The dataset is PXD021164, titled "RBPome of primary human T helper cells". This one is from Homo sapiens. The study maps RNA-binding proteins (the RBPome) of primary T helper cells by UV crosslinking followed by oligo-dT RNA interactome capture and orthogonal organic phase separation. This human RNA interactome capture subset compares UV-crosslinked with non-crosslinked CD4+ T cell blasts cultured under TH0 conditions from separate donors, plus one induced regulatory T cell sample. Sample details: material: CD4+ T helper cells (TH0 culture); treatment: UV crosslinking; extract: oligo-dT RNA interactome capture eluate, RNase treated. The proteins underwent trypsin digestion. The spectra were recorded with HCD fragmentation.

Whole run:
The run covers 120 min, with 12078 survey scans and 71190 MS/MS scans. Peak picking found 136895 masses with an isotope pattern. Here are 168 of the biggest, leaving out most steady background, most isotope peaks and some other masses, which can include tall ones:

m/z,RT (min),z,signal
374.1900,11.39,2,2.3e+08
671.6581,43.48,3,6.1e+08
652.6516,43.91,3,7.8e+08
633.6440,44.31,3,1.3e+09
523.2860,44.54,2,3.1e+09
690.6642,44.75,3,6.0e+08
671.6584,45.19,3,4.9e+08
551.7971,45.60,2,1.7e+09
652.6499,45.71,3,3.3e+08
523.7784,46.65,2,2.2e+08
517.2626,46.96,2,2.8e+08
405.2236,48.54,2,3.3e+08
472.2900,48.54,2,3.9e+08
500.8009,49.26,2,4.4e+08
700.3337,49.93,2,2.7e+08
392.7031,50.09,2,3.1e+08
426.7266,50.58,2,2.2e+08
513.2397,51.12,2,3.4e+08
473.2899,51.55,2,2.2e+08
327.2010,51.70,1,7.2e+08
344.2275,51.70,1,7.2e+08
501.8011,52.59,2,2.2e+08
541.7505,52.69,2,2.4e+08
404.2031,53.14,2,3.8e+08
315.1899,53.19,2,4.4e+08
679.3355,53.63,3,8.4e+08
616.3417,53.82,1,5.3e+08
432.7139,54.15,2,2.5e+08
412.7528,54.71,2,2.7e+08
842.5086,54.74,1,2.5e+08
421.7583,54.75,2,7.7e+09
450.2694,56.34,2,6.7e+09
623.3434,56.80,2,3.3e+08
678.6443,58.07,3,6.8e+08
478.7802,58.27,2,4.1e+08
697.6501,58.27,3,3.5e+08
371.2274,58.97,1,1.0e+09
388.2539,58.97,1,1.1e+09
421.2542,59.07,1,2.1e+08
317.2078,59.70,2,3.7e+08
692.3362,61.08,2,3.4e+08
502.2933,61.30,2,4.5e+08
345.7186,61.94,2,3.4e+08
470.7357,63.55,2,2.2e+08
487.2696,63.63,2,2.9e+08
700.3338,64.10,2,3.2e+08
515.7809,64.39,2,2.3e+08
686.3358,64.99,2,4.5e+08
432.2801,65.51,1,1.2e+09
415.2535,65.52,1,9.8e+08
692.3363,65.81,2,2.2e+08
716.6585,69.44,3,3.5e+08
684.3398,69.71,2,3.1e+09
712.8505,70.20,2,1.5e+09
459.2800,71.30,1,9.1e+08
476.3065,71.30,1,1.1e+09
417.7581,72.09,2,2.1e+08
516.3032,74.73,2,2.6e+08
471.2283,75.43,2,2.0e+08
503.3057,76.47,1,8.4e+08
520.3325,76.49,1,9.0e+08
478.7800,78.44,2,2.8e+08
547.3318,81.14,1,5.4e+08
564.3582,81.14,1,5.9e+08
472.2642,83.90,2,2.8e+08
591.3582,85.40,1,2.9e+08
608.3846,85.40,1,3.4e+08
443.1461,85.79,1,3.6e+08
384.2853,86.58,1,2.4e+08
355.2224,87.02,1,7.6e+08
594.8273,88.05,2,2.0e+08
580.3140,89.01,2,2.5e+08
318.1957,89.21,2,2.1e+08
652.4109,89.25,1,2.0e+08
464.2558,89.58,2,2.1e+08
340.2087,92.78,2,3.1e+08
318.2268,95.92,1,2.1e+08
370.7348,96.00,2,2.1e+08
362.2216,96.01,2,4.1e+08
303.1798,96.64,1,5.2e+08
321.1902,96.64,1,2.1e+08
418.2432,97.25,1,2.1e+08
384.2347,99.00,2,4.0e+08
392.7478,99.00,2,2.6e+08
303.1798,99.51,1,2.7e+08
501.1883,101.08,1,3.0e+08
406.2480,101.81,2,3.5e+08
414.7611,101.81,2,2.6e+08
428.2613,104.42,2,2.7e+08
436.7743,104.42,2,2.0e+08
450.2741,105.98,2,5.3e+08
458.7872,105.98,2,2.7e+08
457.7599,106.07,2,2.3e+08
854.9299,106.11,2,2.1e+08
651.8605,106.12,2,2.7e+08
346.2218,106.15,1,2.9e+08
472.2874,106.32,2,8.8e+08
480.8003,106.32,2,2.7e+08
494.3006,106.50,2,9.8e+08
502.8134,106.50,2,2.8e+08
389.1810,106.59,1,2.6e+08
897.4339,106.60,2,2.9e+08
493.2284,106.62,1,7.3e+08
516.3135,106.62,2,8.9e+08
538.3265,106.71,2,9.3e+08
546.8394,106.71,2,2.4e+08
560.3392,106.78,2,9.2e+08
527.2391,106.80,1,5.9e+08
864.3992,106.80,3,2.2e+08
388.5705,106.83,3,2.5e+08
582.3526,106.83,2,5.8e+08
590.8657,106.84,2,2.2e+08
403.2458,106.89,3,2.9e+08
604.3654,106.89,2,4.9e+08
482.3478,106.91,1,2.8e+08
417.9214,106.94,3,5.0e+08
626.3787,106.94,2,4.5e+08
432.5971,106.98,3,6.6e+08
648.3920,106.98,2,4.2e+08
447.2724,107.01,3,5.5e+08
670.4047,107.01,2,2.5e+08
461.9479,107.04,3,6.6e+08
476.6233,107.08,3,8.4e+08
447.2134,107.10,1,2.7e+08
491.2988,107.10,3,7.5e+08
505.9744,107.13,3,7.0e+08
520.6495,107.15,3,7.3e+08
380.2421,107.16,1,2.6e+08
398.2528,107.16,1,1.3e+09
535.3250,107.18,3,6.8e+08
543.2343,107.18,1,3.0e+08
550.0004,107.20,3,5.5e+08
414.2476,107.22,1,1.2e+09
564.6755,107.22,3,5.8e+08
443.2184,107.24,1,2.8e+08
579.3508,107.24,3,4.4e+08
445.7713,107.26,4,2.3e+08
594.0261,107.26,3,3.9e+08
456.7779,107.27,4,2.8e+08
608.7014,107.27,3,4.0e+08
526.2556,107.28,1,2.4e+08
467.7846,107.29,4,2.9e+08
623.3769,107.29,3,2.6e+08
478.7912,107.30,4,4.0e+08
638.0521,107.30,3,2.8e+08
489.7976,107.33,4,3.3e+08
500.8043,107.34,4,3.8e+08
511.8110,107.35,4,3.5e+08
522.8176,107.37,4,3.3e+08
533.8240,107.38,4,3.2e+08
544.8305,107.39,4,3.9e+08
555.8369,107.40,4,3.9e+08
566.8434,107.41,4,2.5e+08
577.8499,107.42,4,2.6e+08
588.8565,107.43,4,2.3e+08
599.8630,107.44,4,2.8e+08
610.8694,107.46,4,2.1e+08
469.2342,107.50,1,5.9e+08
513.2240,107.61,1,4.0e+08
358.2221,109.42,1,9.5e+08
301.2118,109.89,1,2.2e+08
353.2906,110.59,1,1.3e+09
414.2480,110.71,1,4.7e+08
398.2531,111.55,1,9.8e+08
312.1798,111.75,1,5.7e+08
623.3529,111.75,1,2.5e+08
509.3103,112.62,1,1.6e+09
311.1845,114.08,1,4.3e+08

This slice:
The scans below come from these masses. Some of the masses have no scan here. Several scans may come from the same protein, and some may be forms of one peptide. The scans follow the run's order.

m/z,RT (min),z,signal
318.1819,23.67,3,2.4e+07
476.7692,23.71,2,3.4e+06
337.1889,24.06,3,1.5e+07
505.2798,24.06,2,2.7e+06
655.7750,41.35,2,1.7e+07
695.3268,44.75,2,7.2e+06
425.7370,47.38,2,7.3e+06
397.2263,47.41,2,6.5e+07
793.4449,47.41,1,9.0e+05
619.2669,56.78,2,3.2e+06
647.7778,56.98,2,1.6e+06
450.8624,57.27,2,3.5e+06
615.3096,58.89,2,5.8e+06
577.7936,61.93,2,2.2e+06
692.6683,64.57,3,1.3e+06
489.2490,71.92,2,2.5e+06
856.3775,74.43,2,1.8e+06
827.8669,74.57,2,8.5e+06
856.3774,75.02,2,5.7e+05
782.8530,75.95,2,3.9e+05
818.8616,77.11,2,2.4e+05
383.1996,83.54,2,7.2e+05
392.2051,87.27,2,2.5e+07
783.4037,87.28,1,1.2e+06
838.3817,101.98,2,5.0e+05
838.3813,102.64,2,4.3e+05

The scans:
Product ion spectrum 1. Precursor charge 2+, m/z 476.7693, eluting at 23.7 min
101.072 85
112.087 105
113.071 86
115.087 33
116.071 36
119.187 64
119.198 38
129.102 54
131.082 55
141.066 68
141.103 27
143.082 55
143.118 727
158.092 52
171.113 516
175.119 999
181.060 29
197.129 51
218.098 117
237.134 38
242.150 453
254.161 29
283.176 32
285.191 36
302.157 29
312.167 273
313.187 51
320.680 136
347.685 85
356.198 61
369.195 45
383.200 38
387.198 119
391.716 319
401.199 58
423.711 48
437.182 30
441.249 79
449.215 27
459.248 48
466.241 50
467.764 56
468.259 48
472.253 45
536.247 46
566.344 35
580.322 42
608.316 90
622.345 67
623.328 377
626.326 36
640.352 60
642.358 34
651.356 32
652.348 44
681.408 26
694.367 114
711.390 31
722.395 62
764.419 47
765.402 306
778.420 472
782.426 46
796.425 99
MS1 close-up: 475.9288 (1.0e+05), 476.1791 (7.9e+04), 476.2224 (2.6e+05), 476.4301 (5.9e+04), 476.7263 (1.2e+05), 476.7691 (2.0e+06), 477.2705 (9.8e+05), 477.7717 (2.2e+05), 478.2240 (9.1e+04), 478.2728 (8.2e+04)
Peak annotations: 112.09: imm. R-NH3 | 115.09: internal-AA-CO | 143.08: internal-AA | 143.12: a2 | 158.09: y1-NH3 | 171.11: b2 | 175.12: y1 | 242.15: b3 | 254.16: internal-PR | 285.19: a4 | 312.17: y5-NH3++ | 313.19: b4 | 320.68: y5++ | 347.69: y6-NH3++ | 356.20: y6++ | 383.20: y7-NH3++ | 387.20: y3 | 391.72: y7++ | 441.25: y8++ | 466.24: internal-PRPD | 467.76: precursor-H2O++ | 468.26: precursor-NH3++ | 566.34: b6 | 622.35: y5-H2O | 623.33: y5-NH3 | 640.35: y5 | 694.37: y6-NH3 | 711.39: y6 | 764.42: y7-H2O | 765.40: y7-NH3 | 778.42: b8 | 782.43: y7
Likeliest peptide: AVAAPRPDR, 99%

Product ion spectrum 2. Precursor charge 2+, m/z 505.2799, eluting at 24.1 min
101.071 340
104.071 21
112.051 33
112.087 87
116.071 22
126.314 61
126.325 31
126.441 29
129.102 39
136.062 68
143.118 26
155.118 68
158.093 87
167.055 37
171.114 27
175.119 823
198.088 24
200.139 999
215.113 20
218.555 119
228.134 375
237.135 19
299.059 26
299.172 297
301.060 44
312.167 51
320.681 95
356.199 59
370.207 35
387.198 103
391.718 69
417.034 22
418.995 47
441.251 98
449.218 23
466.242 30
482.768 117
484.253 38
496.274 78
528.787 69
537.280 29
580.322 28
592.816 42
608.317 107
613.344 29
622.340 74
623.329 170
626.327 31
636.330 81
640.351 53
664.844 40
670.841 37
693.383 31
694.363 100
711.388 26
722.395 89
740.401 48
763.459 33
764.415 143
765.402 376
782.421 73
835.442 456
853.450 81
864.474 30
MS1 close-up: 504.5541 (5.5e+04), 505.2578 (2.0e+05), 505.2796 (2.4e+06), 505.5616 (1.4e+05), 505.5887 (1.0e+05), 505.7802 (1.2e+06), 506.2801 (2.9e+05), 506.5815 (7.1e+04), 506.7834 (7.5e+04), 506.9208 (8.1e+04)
Against scan 1, the neutral mass is about 57.02 Da heavier. Recurring here: scan 1's y3, y5, y5++, y6, y6++, y7, y7++ and y8++. Moved by the same mass: scan 1's b2 to 228.13, b3 to 299.17, b4 to 370.21, b8 to 835.44.
Peak annotations: 101.07: a1 | 112.09: imm. R-NH3 | 143.12: internal-VA-CO | 158.09: y1-NH3 | 171.11: internal-VA | 175.12: y1 | 200.14: a2 | 228.13: b2 | 299.17: b3 | 312.17: y5-NH3++ | 320.68: y5++ | 356.20: y6++ | 370.21: b4 | 387.20: y3 | 391.72: y7++ | 441.25: y8++ | 466.24: internal-PRPD | 496.27: precursor-H2O++ | 622.34: y5-H2O | 623.33: y5-NH3 | 640.35: y5 | 693.38: y6-H2O | 694.36: y6-NH3 | 711.39: y6 | 764.42: y7-H2O | 765.40: y7-NH3 | 782.42: y7 | 835.44: b8 | 864.47: y8-NH3
Likeliest peptide: (+57.02)-AVAAPRPDR, 85%; alternatively anything else, 15%

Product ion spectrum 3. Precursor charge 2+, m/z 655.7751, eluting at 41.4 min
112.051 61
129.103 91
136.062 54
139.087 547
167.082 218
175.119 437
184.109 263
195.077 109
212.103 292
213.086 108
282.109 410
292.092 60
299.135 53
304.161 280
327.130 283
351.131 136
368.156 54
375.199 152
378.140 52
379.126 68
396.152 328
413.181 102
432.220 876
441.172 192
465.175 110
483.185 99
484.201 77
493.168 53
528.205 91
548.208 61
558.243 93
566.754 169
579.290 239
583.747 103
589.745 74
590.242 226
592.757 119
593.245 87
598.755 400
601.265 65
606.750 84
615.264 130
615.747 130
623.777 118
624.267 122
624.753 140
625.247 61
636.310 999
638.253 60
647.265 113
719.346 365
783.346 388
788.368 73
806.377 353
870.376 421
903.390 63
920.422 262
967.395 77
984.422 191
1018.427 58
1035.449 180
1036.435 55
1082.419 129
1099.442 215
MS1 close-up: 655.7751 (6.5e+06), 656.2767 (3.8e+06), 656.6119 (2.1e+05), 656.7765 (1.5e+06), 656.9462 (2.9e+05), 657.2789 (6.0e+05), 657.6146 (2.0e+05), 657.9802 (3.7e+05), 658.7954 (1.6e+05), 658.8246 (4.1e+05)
Peak annotations: 175.12: y1 | 184.11: a2 | 212.10: b2 | 213.09: internal-PD | 299.14: a3 | 304.16: y2 | 327.13: b3 | 375.20: y3 | 413.18: a4 | 432.22: y4 | 441.17: b4 | 484.20: y9-NH3++ | 528.21: b5 | 566.75: y11-CH4SO++ | 579.29: y5 | 589.75: y11-H2O++ | 590.24: y11-NH3++ | 598.76: y11++ | 623.78: precursor-CH4SO++ | 636.31: y6 | 647.27: precursor-NH3++ | 719.35: y7-CH4SO | 783.35: y7 | 806.38: y8-CH4SO | 870.38: y8 | 920.42: y9-CH4SO | 967.40: y9-NH3 | 984.42: y9 | 1035.45: y10-CH4SO | 1082.42: y10-NH3 | 1099.44: y10
Likeliest peptide: (+57.02)-GPDNSM(+15.99)GFGAER, 85%; alternatively anything else, 15%

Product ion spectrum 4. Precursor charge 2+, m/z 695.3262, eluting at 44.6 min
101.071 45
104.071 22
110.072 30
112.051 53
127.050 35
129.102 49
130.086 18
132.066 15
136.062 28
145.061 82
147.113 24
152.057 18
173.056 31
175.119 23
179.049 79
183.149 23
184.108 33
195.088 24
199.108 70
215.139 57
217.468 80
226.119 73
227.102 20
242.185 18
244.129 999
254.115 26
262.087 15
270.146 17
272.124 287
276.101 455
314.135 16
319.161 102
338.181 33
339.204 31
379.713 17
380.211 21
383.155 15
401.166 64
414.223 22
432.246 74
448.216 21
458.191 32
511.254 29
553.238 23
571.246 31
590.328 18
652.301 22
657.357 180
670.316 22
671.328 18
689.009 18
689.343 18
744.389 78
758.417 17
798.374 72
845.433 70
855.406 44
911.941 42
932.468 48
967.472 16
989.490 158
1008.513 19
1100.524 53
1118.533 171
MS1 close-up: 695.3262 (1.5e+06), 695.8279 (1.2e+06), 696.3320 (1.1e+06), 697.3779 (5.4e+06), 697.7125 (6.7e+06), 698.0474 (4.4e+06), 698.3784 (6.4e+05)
Peak annotations: 101.07: imm. Q | 129.10: y1-H2O | 130.09: y1-NH3 | 145.06: a1 | 147.11: y1 | 173.06: internal-GD | 226.12: internal-PQ | 244.13: a2 | 254.12: b2-H2O | 272.12: b2 | 319.16: y3 | 339.20: internal-PQI | 383.16: b3-H2O | 401.17: b3 | 432.25: y4 | 458.19: b4 | 511.25: internal-PQIGD | 657.36: y6 | 744.39: y7 | 845.43: y8 | 932.47: y9 | 989.49: y10 | 1100.52: y11-H2O | 1118.53: y11
Likeliest peptide: D(+57.02)VEGSTSPQIGDK, 45%; alternatively (+57.02)-DVEGSTSPQIGDK, 40%
Localization is not certain.

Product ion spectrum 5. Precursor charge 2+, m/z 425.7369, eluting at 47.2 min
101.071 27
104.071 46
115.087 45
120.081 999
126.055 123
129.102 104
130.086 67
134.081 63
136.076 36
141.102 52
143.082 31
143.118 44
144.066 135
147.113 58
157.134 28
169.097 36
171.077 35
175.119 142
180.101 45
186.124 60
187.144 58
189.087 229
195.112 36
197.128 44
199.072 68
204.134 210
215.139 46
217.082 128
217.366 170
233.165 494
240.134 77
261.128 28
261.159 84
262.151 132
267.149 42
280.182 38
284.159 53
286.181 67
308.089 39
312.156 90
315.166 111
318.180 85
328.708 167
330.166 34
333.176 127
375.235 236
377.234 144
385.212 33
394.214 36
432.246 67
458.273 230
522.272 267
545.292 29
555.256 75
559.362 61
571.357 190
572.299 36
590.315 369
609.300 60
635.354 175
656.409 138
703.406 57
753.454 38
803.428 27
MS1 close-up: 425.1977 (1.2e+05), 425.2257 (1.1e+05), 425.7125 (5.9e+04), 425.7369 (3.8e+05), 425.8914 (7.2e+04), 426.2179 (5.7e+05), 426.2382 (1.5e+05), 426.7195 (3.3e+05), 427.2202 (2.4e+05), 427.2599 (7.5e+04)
Peak annotations: 120.08: imm. F | 129.10: y1-H2O | 130.09: y1-NH3 | 147.11: y1 | 233.17: a2 | 261.16: b2 | 267.15: y4++ | 315.17: y2-H2O | 318.18: b3 | 333.18: y2 | 432.25: y3 | 572.30: y5-H2O | 590.32: y5 | 703.41: y6
Likeliest peptide: FLGTVE(+57.02)K, 75%; alternatively anything else, 25%

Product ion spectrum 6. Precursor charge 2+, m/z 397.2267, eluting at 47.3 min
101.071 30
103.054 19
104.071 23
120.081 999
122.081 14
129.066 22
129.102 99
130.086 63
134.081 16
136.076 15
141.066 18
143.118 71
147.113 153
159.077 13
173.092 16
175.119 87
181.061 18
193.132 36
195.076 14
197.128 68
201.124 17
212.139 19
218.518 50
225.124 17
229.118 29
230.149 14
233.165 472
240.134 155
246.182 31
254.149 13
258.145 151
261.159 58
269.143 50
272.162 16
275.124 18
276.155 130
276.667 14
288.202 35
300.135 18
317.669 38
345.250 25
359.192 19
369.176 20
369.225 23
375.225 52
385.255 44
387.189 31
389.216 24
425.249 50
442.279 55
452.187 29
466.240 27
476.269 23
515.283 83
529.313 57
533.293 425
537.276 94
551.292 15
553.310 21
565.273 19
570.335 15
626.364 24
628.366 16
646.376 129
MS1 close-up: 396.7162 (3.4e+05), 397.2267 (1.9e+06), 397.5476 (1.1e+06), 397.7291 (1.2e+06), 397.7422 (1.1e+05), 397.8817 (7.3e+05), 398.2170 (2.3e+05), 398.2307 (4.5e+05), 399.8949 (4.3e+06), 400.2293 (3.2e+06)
Peak annotations: 120.08: imm. F | 129.10: y1-H2O | 130.09: y1-NH3 | 141.07: internal-GT-H2O | 147.11: y1 | 159.08: internal-GT | 201.12: internal-TV | 229.12: internal-VE | 233.17: a2 | 254.15: internal-LGT-H2O | 258.15: y2-H2O | 261.16: b2 | 272.16: internal-LGT | 276.16: y2 | 375.23: y3 | 387.19: internal-GTVE | 476.27: y4 | 515.28: y5-H2O | 533.29: y5 | 628.37: y6-H2O | 646.38: y6
Likeliest peptide: FLGTVEK, 99%

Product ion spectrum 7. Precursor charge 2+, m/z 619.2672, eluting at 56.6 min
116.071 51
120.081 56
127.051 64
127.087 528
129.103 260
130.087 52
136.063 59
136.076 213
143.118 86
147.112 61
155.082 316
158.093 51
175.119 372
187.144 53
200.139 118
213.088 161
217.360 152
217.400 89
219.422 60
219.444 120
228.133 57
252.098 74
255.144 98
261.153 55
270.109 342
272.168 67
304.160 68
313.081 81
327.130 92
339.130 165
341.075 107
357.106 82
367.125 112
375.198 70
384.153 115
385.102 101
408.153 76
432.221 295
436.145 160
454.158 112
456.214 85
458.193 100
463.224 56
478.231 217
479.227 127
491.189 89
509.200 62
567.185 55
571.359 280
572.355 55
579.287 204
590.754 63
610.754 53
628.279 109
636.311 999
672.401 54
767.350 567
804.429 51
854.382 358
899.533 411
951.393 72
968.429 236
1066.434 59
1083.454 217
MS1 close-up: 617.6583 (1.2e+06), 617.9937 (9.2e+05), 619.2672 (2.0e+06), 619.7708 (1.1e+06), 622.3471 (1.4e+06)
Against scan 3, this peptide measures about 73.02 Da lighter. The peaks in common include that scan's y1, y2, y3, y4, y5 and y6.
Peak annotations: 120.08: imm. F | 127.09: a2 | 155.08: b2 | 158.09: y1-NH3 | 175.12: y1 | 213.09: internal-PD | 252.10: b3-H2O | 270.11: b3 | 304.16: y2 | 327.13: internal-PDN | 367.13: b4-NH3 | 375.20: y3 | 384.15: b4 | 432.22: y4 | 454.16: b5-NH3 | 579.29: y5 | 590.75: y11++ | 610.75: precursor-NH3++ | 636.31: y6 | 767.35: y7 | 854.38: y8 | 951.39: y9-NH3 | 968.43: y9 | 1066.43: y10-NH3 | 1083.45: y10
Likeliest peptide: GPDNSMGFGAER, 99%

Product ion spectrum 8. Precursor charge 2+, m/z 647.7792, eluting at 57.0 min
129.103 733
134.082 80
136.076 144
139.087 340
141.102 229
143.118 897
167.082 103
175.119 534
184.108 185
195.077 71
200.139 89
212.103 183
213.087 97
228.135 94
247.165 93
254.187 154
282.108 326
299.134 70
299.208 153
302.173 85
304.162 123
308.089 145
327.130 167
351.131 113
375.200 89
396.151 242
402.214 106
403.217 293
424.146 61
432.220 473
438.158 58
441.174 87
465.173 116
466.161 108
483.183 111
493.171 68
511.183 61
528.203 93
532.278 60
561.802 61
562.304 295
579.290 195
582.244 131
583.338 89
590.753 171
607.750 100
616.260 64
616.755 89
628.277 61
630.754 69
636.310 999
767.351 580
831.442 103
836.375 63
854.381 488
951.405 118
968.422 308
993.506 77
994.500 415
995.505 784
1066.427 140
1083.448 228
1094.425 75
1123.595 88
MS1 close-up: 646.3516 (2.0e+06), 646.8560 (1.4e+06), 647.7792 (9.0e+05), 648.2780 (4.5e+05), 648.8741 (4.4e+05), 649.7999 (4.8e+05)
Relative to scan 7, the neutral mass is about 57.02 Da heavier. The peaks in common include that scan's y4, y5, y6, y7, y8, y9, y10 and y11++. Shifted by that mass: scan 7's b2 to 212.10, b3 to 327.13, b4 to 441.17.
Peak annotations: 175.12: y1 | 184.11: a2 | 212.10: b2 | 213.09: internal-PD | 299.13: a3 | 304.16: y2 | 327.13: b3 | 375.20: y3 | 424.15: b4-NH3 | 432.22: y4 | 441.17: b4 | 511.18: b5-NH3 | 528.20: b5 | 579.29: y5 | 582.24: y11-NH3++ | 590.75: y11++ | 636.31: y6 | 767.35: y7 | 836.38: y8-H2O | 854.38: y8 | 951.41: y9-NH3 | 968.42: y9 | 1066.43: y10-NH3 | 1083.45: y10
Likeliest peptide: (+57.02)-GPDNSMGFGAER, 80%; alternatively anything else, 20%

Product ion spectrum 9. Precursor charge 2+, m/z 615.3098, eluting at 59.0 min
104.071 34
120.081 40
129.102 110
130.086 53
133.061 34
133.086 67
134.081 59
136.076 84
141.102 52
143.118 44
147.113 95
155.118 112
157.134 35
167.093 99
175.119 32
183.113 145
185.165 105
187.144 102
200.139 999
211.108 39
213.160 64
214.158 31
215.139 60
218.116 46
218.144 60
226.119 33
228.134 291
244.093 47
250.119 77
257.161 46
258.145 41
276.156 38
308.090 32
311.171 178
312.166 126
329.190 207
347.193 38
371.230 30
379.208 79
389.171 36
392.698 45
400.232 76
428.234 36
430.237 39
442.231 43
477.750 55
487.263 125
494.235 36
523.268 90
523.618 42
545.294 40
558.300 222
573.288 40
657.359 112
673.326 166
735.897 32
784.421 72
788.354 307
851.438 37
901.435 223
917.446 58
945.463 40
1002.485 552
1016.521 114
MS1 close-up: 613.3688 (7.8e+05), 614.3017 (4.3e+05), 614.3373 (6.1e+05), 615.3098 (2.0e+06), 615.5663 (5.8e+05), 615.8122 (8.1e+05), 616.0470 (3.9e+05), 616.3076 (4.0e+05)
Peak annotations: nothing assigned
Likeliest peptide: no peptide assigned

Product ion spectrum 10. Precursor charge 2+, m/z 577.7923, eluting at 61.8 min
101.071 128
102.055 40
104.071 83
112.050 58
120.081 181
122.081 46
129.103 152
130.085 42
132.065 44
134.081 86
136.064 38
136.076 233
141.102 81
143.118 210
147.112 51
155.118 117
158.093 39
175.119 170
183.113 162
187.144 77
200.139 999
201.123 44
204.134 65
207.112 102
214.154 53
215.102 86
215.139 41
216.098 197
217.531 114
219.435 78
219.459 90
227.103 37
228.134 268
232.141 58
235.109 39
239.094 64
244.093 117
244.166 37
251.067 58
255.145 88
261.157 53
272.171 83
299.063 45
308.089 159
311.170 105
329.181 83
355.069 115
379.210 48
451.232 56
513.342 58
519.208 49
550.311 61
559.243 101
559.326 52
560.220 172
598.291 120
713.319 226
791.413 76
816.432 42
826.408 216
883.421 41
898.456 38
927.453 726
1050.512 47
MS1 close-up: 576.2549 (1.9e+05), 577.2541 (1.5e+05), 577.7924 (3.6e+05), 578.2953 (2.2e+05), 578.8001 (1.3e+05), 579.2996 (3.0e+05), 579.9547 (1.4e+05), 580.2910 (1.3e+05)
Peak annotations: 158.09: y1-NH3 | 175.12: y1 | 187.14: internal-IT-CO | 200.14: a2 | 215.14: internal-IT | 228.13: b2 | 255.15: y2-NH3 | 272.17: y2 | 311.17: b3-H2O | 329.18: b3 | 598.29: y6 | 713.32: y7 | 826.41: y8 | 883.42: b9 | 927.45: y9
Likeliest peptide: NITLDD(-18.01)ASAPR, 70%; alternatively NITLDDAS(-18.01)APR, 15%; alternatively anything else, 15%
Localization is not certain.

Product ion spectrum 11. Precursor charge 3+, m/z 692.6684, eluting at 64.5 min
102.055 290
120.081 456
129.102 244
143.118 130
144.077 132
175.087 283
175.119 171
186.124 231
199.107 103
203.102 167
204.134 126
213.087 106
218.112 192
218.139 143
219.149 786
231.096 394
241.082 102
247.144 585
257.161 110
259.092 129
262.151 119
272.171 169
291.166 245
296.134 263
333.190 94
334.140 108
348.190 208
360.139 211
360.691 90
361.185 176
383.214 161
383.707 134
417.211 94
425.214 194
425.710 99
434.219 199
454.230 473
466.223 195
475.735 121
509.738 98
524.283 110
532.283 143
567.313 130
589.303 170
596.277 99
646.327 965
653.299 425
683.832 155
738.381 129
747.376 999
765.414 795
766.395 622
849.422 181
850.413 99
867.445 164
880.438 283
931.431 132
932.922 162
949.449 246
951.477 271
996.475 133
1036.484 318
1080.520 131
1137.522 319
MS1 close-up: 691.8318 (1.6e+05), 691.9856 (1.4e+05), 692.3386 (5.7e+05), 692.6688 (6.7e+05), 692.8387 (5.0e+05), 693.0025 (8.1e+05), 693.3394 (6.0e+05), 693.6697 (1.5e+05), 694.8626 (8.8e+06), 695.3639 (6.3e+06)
Peak annotations: 102.06: imm. E | 129.10: y1-H2O | 186.12: y2-H2O | 204.13: y2 | 291.17: y3 | 296.13: b2 | 360.14: internal-TEE | 383.21: y7++ | 425.21: b8-H2O++ | 425.71: b8-NH3++ | 434.22: b8++ | 454.23: y4 | 567.31: y5 | 596.28: b5 | 653.30: b6 | 765.41: y7 | 849.42: b8-H2O | 850.41: b8-NH3 | 880.44: y8 | 951.48: y9 | 996.48: b9 | 1080.52: y10
Likeliest peptide: TH(+57.02)SVNGITEEADPTIYSGK, 70%; alternatively anything else, 30%

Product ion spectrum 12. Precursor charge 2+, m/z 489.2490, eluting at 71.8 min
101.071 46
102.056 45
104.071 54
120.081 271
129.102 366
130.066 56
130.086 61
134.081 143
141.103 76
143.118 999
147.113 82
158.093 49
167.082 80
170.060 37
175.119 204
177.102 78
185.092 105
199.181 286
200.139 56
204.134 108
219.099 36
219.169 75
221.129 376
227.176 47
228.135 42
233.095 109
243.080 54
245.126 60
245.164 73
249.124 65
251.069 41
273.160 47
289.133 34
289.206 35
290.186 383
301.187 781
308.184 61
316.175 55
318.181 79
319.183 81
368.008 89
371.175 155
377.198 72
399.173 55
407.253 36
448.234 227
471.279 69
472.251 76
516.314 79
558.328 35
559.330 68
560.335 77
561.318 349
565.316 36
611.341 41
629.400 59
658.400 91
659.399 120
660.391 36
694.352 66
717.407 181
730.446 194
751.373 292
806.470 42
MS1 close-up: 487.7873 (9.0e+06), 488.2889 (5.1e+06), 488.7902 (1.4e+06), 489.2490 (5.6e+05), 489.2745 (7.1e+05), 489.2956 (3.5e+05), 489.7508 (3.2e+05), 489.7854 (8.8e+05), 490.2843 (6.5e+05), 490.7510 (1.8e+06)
Peak annotations: 102.06: a1 | 158.09: y1-NH3 | 175.12: y1 | 233.10: a2 | 243.08: b2-H2O | 289.13: y2-NH3 | 377.20: y3 | 399.17: b4-H2O | 448.23: y4 | 561.32: y5 | 660.39: y6 | 717.41: y7
Likeliest peptide: EMGVIAAMR, 99%

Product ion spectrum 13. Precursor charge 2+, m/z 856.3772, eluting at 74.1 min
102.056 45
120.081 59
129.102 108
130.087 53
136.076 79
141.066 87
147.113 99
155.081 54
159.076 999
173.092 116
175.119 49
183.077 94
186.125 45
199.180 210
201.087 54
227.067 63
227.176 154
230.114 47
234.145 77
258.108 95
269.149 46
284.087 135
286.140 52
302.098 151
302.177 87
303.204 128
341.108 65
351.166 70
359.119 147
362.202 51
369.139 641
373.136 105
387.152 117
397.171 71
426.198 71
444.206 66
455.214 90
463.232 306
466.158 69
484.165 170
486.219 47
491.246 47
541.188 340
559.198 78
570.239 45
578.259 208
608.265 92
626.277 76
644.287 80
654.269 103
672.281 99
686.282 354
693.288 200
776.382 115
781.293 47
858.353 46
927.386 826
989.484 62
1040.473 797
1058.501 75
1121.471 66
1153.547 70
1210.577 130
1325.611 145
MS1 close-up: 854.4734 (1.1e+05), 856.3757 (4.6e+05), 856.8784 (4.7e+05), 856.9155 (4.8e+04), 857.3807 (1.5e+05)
Peak annotations: 102.06: a1 | 129.10: y1-H2O | 130.09: y1-NH3 | 136.08: imm. Y | 147.11: y1 | 173.09: a2 | 183.08: b2-H2O | 199.18: internal-II-CO | 201.09: b2 | 227.18: internal-II | 230.11: internal-AE(+57.02)-CO | 258.11: internal-AE(+57.02) | 284.09: internal-E(+57.02)D-H2O | 286.14: internal-DGI | 302.10: internal-E(+57.02)D | 303.20: y3 | 341.11: internal-E(+57.02)DG-H2O | 359.12: internal-E(+57.02)DG | 369.14: b3-H2O | 373.14: internal-AE(+57.02)D | 387.15: b3 | 463.23: y4 | 484.17: b4-H2O | 541.19: b5-H2O | 559.20: b5 | 578.26: y5 | 644.29: a6 | 654.27: b6-H2O | 672.28: b6 | 693.29: y6 | 927.39: y8 | 1040.47: y9 | 1153.55: y10 | 1210.58: y11 | 1325.61: y12
Likeliest peptide: EAE(+57.02)DGIIAYDDC(+57.02)GVK, 65%; alternatively E(+57.02)AEDGIIAYDDC(+57.02)GVK, 5%; alternatively anything else, 30%
Localization is not certain.

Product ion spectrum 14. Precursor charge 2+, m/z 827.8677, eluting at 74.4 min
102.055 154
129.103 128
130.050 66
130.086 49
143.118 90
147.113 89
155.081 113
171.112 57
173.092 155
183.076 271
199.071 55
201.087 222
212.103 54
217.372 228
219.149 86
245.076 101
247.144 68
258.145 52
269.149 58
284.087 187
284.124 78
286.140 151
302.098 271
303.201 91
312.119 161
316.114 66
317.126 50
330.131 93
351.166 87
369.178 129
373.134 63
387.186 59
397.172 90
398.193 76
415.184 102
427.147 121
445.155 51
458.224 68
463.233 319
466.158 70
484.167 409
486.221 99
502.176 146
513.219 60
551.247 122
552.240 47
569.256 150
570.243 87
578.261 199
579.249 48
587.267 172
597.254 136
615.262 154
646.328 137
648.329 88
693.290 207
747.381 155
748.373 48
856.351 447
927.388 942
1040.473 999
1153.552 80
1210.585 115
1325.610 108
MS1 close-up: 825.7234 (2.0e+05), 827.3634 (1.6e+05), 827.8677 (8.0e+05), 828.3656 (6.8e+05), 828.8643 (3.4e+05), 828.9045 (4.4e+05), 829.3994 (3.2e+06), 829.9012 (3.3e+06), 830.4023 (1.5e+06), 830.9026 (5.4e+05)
Peak annotations: 102.06: a1 | 129.10: y1-H2O | 130.09: y1-NH3 | 143.12: internal-GI-CO | 147.11: y1 | 171.11: internal-GI | 173.09: a2 | 183.08: b2-H2O | 201.09: b2 | 245.08: internal-ED | 284.09: internal-EDG-H2O | 286.14: internal-DGI | 302.10: internal-EDG | 303.20: y3 | 312.12: b3-H2O | 316.11: internal-AED | 317.13: internal-C(+57.02)GV | 330.13: b3 | 373.13: internal-AEDG | 415.18: internal-EDGI | 427.15: b4-H2O | 445.16: b4 | 463.23: y4 | 484.17: b5-H2O | 502.18: b5 | 578.26: y5 | 587.27: a6 | 597.25: b6-H2O | 615.26: b6 | 693.29: y6 | 856.35: y7 | 927.39: y8 | 1040.47: y9 | 1153.55: y10 | 1210.59: y11 | 1325.61: y12
Likeliest peptide: EAEDGIIAYDDC(+57.02)GVK, 99%

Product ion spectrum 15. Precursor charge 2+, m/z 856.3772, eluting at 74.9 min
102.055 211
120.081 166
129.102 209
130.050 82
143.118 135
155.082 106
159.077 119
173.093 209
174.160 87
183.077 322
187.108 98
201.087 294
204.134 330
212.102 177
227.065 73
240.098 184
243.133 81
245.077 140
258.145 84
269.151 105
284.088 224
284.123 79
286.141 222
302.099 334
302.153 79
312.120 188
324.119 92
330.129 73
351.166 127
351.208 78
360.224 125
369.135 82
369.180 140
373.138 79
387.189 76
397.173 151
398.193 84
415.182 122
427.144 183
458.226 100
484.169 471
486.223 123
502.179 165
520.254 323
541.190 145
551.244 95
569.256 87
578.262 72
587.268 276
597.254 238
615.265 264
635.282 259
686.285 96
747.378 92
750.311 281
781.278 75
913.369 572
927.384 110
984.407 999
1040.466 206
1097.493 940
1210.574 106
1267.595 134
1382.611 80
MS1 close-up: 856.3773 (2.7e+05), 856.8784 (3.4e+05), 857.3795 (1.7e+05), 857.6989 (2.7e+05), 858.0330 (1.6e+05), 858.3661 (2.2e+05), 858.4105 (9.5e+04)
Peak annotations: nothing assigned
Likeliest peptide: no reliable match

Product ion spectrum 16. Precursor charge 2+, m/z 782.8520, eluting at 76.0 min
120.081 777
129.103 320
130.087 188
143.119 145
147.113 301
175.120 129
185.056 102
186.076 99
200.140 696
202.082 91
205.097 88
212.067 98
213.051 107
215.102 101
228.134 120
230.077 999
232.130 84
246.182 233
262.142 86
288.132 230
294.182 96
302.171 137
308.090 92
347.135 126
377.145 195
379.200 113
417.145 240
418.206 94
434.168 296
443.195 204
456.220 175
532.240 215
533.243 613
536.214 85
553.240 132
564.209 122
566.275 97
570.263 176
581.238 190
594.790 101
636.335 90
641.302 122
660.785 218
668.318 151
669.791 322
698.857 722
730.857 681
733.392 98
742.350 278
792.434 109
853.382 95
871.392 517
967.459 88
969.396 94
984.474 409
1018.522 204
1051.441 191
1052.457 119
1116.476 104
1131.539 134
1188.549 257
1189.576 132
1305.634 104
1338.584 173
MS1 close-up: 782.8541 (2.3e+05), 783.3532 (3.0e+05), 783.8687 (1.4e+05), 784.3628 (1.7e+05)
Peak annotations: 120.08: imm. F | 129.10: y1-H2O | 130.09: y1-NH3 | 147.11: y1 | 202.08: a2 | 205.10: internal-FG | 212.07: b2-H2O | 213.05: b2-NH3 | 230.08: b2 | 262.14: y2 | 377.15: b3 | 417.15: b4-NH3 | 434.17: b4 | 456.22: y3 | 553.24: y4-NH3 | 564.21: b5-NH3 | 566.28: y9++ | 570.26: y4 | 581.24: b5 | 594.79: y10++ | 641.30: y5 | 668.32: y11++ | 742.35: y6 | 853.38: y7-H2O | 871.39: y7 | 967.46: y8-NH3 | 984.47: y8 | 1131.54: y9 | 1188.55: y10
Likeliest peptide: DNFGFIETANH(+57.02)DK, 75%; alternatively anything else, 25%

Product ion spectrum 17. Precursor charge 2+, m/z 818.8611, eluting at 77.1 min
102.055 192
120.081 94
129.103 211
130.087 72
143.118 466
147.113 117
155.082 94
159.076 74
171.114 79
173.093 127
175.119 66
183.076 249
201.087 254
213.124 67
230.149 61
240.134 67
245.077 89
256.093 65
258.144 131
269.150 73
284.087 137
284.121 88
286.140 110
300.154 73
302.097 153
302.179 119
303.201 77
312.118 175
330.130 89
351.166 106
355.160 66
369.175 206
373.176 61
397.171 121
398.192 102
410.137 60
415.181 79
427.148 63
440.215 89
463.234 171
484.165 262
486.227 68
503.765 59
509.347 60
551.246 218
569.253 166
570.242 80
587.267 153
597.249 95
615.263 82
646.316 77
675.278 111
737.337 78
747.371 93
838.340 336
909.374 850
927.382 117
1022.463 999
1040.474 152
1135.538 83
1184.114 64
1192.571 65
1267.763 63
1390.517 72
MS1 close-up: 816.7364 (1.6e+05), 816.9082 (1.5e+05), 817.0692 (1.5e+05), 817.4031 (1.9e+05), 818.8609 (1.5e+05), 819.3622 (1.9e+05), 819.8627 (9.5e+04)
Peak annotations: 102.06: a1 | 129.10: y1-H2O | 130.09: y1-NH3 | 143.12: internal-GI-CO | 147.11: y1 | 171.11: internal-GI | 173.09: a2 | 183.08: b2-H2O | 201.09: b2 | 245.08: internal-ED | 284.09: internal-EDG-H2O | 286.14: internal-DGI | 302.10: internal-EDG | 303.20: y3 | 312.12: b3-H2O | 330.13: b3 | 415.18: internal-EDGI | 427.15: b4-H2O | 463.23: y4 | 484.17: b5-H2O | 587.27: a6 | 597.25: b6-H2O | 615.26: b6 | 675.28: y6 | 838.34: y7 | 909.37: y8 | 1022.46: y9 | 1135.54: y10 | 1192.57: y11
Likeliest peptide: EAEDGIIAYD(-18.01)DC(+57.02)GVK, 45%; alternatively EAEDGIIAYDD(-18.01)C(+57.02)GVK, 45%
Localization is not certain.

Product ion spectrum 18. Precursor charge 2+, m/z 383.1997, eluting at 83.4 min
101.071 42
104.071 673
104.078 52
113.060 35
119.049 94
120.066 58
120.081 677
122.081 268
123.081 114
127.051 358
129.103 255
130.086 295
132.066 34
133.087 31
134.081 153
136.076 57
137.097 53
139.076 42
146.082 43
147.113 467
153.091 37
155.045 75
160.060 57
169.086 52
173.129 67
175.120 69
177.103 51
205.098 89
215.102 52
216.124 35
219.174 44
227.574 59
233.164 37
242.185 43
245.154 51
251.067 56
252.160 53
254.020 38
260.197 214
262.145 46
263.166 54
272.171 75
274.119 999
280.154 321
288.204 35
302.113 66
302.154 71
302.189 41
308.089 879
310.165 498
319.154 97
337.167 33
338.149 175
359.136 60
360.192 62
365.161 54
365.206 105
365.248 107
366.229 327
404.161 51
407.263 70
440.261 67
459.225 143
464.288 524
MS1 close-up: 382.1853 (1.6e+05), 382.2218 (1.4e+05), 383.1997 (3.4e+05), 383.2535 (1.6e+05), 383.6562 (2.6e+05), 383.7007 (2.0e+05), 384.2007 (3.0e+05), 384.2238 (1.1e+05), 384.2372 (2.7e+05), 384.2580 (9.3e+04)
Peak annotations: 120.08: imm. F | 127.05: a2 | 129.10: y1-H2O | 130.09: y1-NH3 | 147.11: y1 | 155.05: b2 | 242.19: y2-H2O | 260.20: y2 | 274.12: a3 | 302.11: b3 | 359.14: b4 | 407.26: y3 | 464.29: y4
Likeliest peptide: D(-18.01)GFGFIK, 85%; alternatively anything else, 15%

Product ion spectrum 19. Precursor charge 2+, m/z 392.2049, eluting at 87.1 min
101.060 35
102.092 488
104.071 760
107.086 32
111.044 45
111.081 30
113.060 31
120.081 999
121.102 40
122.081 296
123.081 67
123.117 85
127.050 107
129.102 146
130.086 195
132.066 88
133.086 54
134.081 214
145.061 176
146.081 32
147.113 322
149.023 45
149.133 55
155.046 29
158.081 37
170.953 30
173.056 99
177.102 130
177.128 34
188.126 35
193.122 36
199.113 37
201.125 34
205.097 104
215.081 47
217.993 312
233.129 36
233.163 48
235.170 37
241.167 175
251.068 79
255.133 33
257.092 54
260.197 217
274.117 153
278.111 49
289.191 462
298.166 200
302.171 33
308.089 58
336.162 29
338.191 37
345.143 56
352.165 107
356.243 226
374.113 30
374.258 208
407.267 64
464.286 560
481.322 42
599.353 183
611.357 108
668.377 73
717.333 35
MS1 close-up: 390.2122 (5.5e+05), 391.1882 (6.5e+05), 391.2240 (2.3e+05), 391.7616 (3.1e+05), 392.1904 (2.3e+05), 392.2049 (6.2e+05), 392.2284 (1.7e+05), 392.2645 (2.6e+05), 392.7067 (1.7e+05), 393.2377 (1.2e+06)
Relative to scan 18, the neutral mass is about 18.01 Da heavier. Shared peaks include scan 18's y1, y2, y3 and y4. Shifted by that mass: that scan's b2 to 173.06.
Peak annotations: 120.08: imm. F | 129.10: y1-H2O | 130.09: y1-NH3 | 145.06: a2 | 147.11: y1 | 155.05: b2-H2O | 173.06: b2 | 260.20: y2 | 352.17: internal-FGF | 407.27: y3 | 464.29: y4 | 611.36: y5 | 668.38: y6
Likeliest peptide: DGFGFIK, 99%

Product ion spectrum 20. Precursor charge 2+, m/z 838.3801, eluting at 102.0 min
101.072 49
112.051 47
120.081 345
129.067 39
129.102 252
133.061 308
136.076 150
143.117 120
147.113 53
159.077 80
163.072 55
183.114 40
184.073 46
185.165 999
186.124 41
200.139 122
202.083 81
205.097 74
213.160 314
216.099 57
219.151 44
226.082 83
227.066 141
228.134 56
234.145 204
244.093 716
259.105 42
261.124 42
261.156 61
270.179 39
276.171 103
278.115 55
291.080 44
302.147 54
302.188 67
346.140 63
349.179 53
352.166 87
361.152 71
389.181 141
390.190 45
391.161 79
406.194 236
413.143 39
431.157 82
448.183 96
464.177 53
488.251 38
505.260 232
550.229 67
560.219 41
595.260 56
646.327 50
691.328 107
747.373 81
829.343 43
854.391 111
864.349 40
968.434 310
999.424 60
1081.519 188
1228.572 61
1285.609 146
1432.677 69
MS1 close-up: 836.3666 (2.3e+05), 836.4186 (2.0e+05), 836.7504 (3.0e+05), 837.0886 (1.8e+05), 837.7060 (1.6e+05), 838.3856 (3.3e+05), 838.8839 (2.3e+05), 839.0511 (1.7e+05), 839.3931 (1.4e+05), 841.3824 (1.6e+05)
Peak annotations: 101.07: imm. Q | 120.08: imm. F | 129.10: y1-H2O | 136.08: imm. Y | 147.11: y1 | 200.14: internal-IN-CO | 205.10: internal-FG | 216.10: a2 | 226.08: b2-H2O | 227.07: b2-NH3 | 228.13: internal-IN | 234.15: y2 | 244.09: b2 | 278.12: internal-NY | 352.17: internal-FGF | 391.16: b3 | 406.19: y4 | 431.16: b4-NH3 | 448.18: b4 | 464.18: internal-NYE(+57.02) | 505.26: y5 | 691.33: y6 | 854.39: y7 | 968.43: y8 | 1081.52: y9 | 1285.61: y11 | 1432.68: y12
Likeliest peptide: DQFGFINYE(+57.02)VGDSK, 90%

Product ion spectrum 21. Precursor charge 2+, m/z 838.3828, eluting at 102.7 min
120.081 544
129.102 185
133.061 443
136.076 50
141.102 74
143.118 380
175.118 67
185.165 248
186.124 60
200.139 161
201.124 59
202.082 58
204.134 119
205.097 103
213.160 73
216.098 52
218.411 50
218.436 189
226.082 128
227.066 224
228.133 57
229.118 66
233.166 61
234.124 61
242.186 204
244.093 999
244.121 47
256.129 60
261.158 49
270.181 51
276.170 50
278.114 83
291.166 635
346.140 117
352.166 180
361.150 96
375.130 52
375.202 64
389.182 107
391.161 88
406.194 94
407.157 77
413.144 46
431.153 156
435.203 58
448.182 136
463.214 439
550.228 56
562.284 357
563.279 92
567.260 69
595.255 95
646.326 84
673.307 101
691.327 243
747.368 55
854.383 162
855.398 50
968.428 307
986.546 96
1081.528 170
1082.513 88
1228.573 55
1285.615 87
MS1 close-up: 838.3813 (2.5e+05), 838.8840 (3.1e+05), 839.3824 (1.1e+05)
Peak annotations: nothing assigned
Likeliest peptide: unassigned

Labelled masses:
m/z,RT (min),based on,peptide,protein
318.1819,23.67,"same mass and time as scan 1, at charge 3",AVAAPRPDR,CSDE1
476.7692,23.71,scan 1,AVAAPRPDR,CSDE1
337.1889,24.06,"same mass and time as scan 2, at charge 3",(+57.02)-AVAAPRPDR,CSDE1
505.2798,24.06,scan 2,(+57.02)-AVAAPRPDR,CSDE1
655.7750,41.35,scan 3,(+57.02)-GPDNSM(+15.99)GFGAER,CSDE1
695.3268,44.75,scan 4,D(+57.02)VEGSTSPQIGDK (site uncertain),CSDE1
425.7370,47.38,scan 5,FLGTVE(+57.02)K (uncertain),"CSDE1, if the peptide is right"
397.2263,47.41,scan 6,FLGTVEK,CSDE1
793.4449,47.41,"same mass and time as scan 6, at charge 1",FLGTVEK,CSDE1
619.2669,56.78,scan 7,GPDNSMGFGAER,CSDE1
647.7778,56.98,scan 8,(+57.02)-GPDNSMGFGAER (uncertain),"CSDE1, if the peptide is right"
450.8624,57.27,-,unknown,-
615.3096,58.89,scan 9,unknown,-
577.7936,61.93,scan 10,NITLDD(-18.01)ASAPR (site uncertain),CSDE1
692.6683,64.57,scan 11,TH(+57.02)SVNGITEEADPTIYSGK (uncertain),"CSDE1, if the peptide is right"
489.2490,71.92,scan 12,EMGVIAAMR,CSDE1
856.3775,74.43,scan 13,EAE(+57.02)DGIIAYDDC(+57.02)GVK (uncertain),"CSDE1, if the peptide is right"
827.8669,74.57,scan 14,EAEDGIIAYDDC(+57.02)GVK,CSDE1
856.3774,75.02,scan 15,unknown,-
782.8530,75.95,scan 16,DNFGFIETANH(+57.02)DK (uncertain),"CSDE1, if the peptide is right"
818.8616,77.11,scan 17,EAEDGIIAYD(-18.01)DC(+57.02)GVK (site uncertain),CSDE1
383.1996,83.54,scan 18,D(-18.01)GFGFIK,CSDE1
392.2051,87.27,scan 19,DGFGFIK,CSDE1
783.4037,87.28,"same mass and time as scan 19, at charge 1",DGFGFIK,CSDE1
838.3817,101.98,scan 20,DQFGFINYE(+57.02)VGDSK,CSDE1
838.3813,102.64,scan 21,unknown,-

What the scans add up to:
- Scans 1, 2, 3, 4, 6, 7, 10, 12, 14, 17, 18, 19 and 20: 9 peptides of Cold shock domain-containing protein E1 (CSDE1, O75534). These scans cover residues 349-364, 428-434, 453-467, 476-488, 683-696, 744-752, 759-769 and 778-789 of its 798 residues. Scans 5, 8, 11, 13 and 16 may belong here too.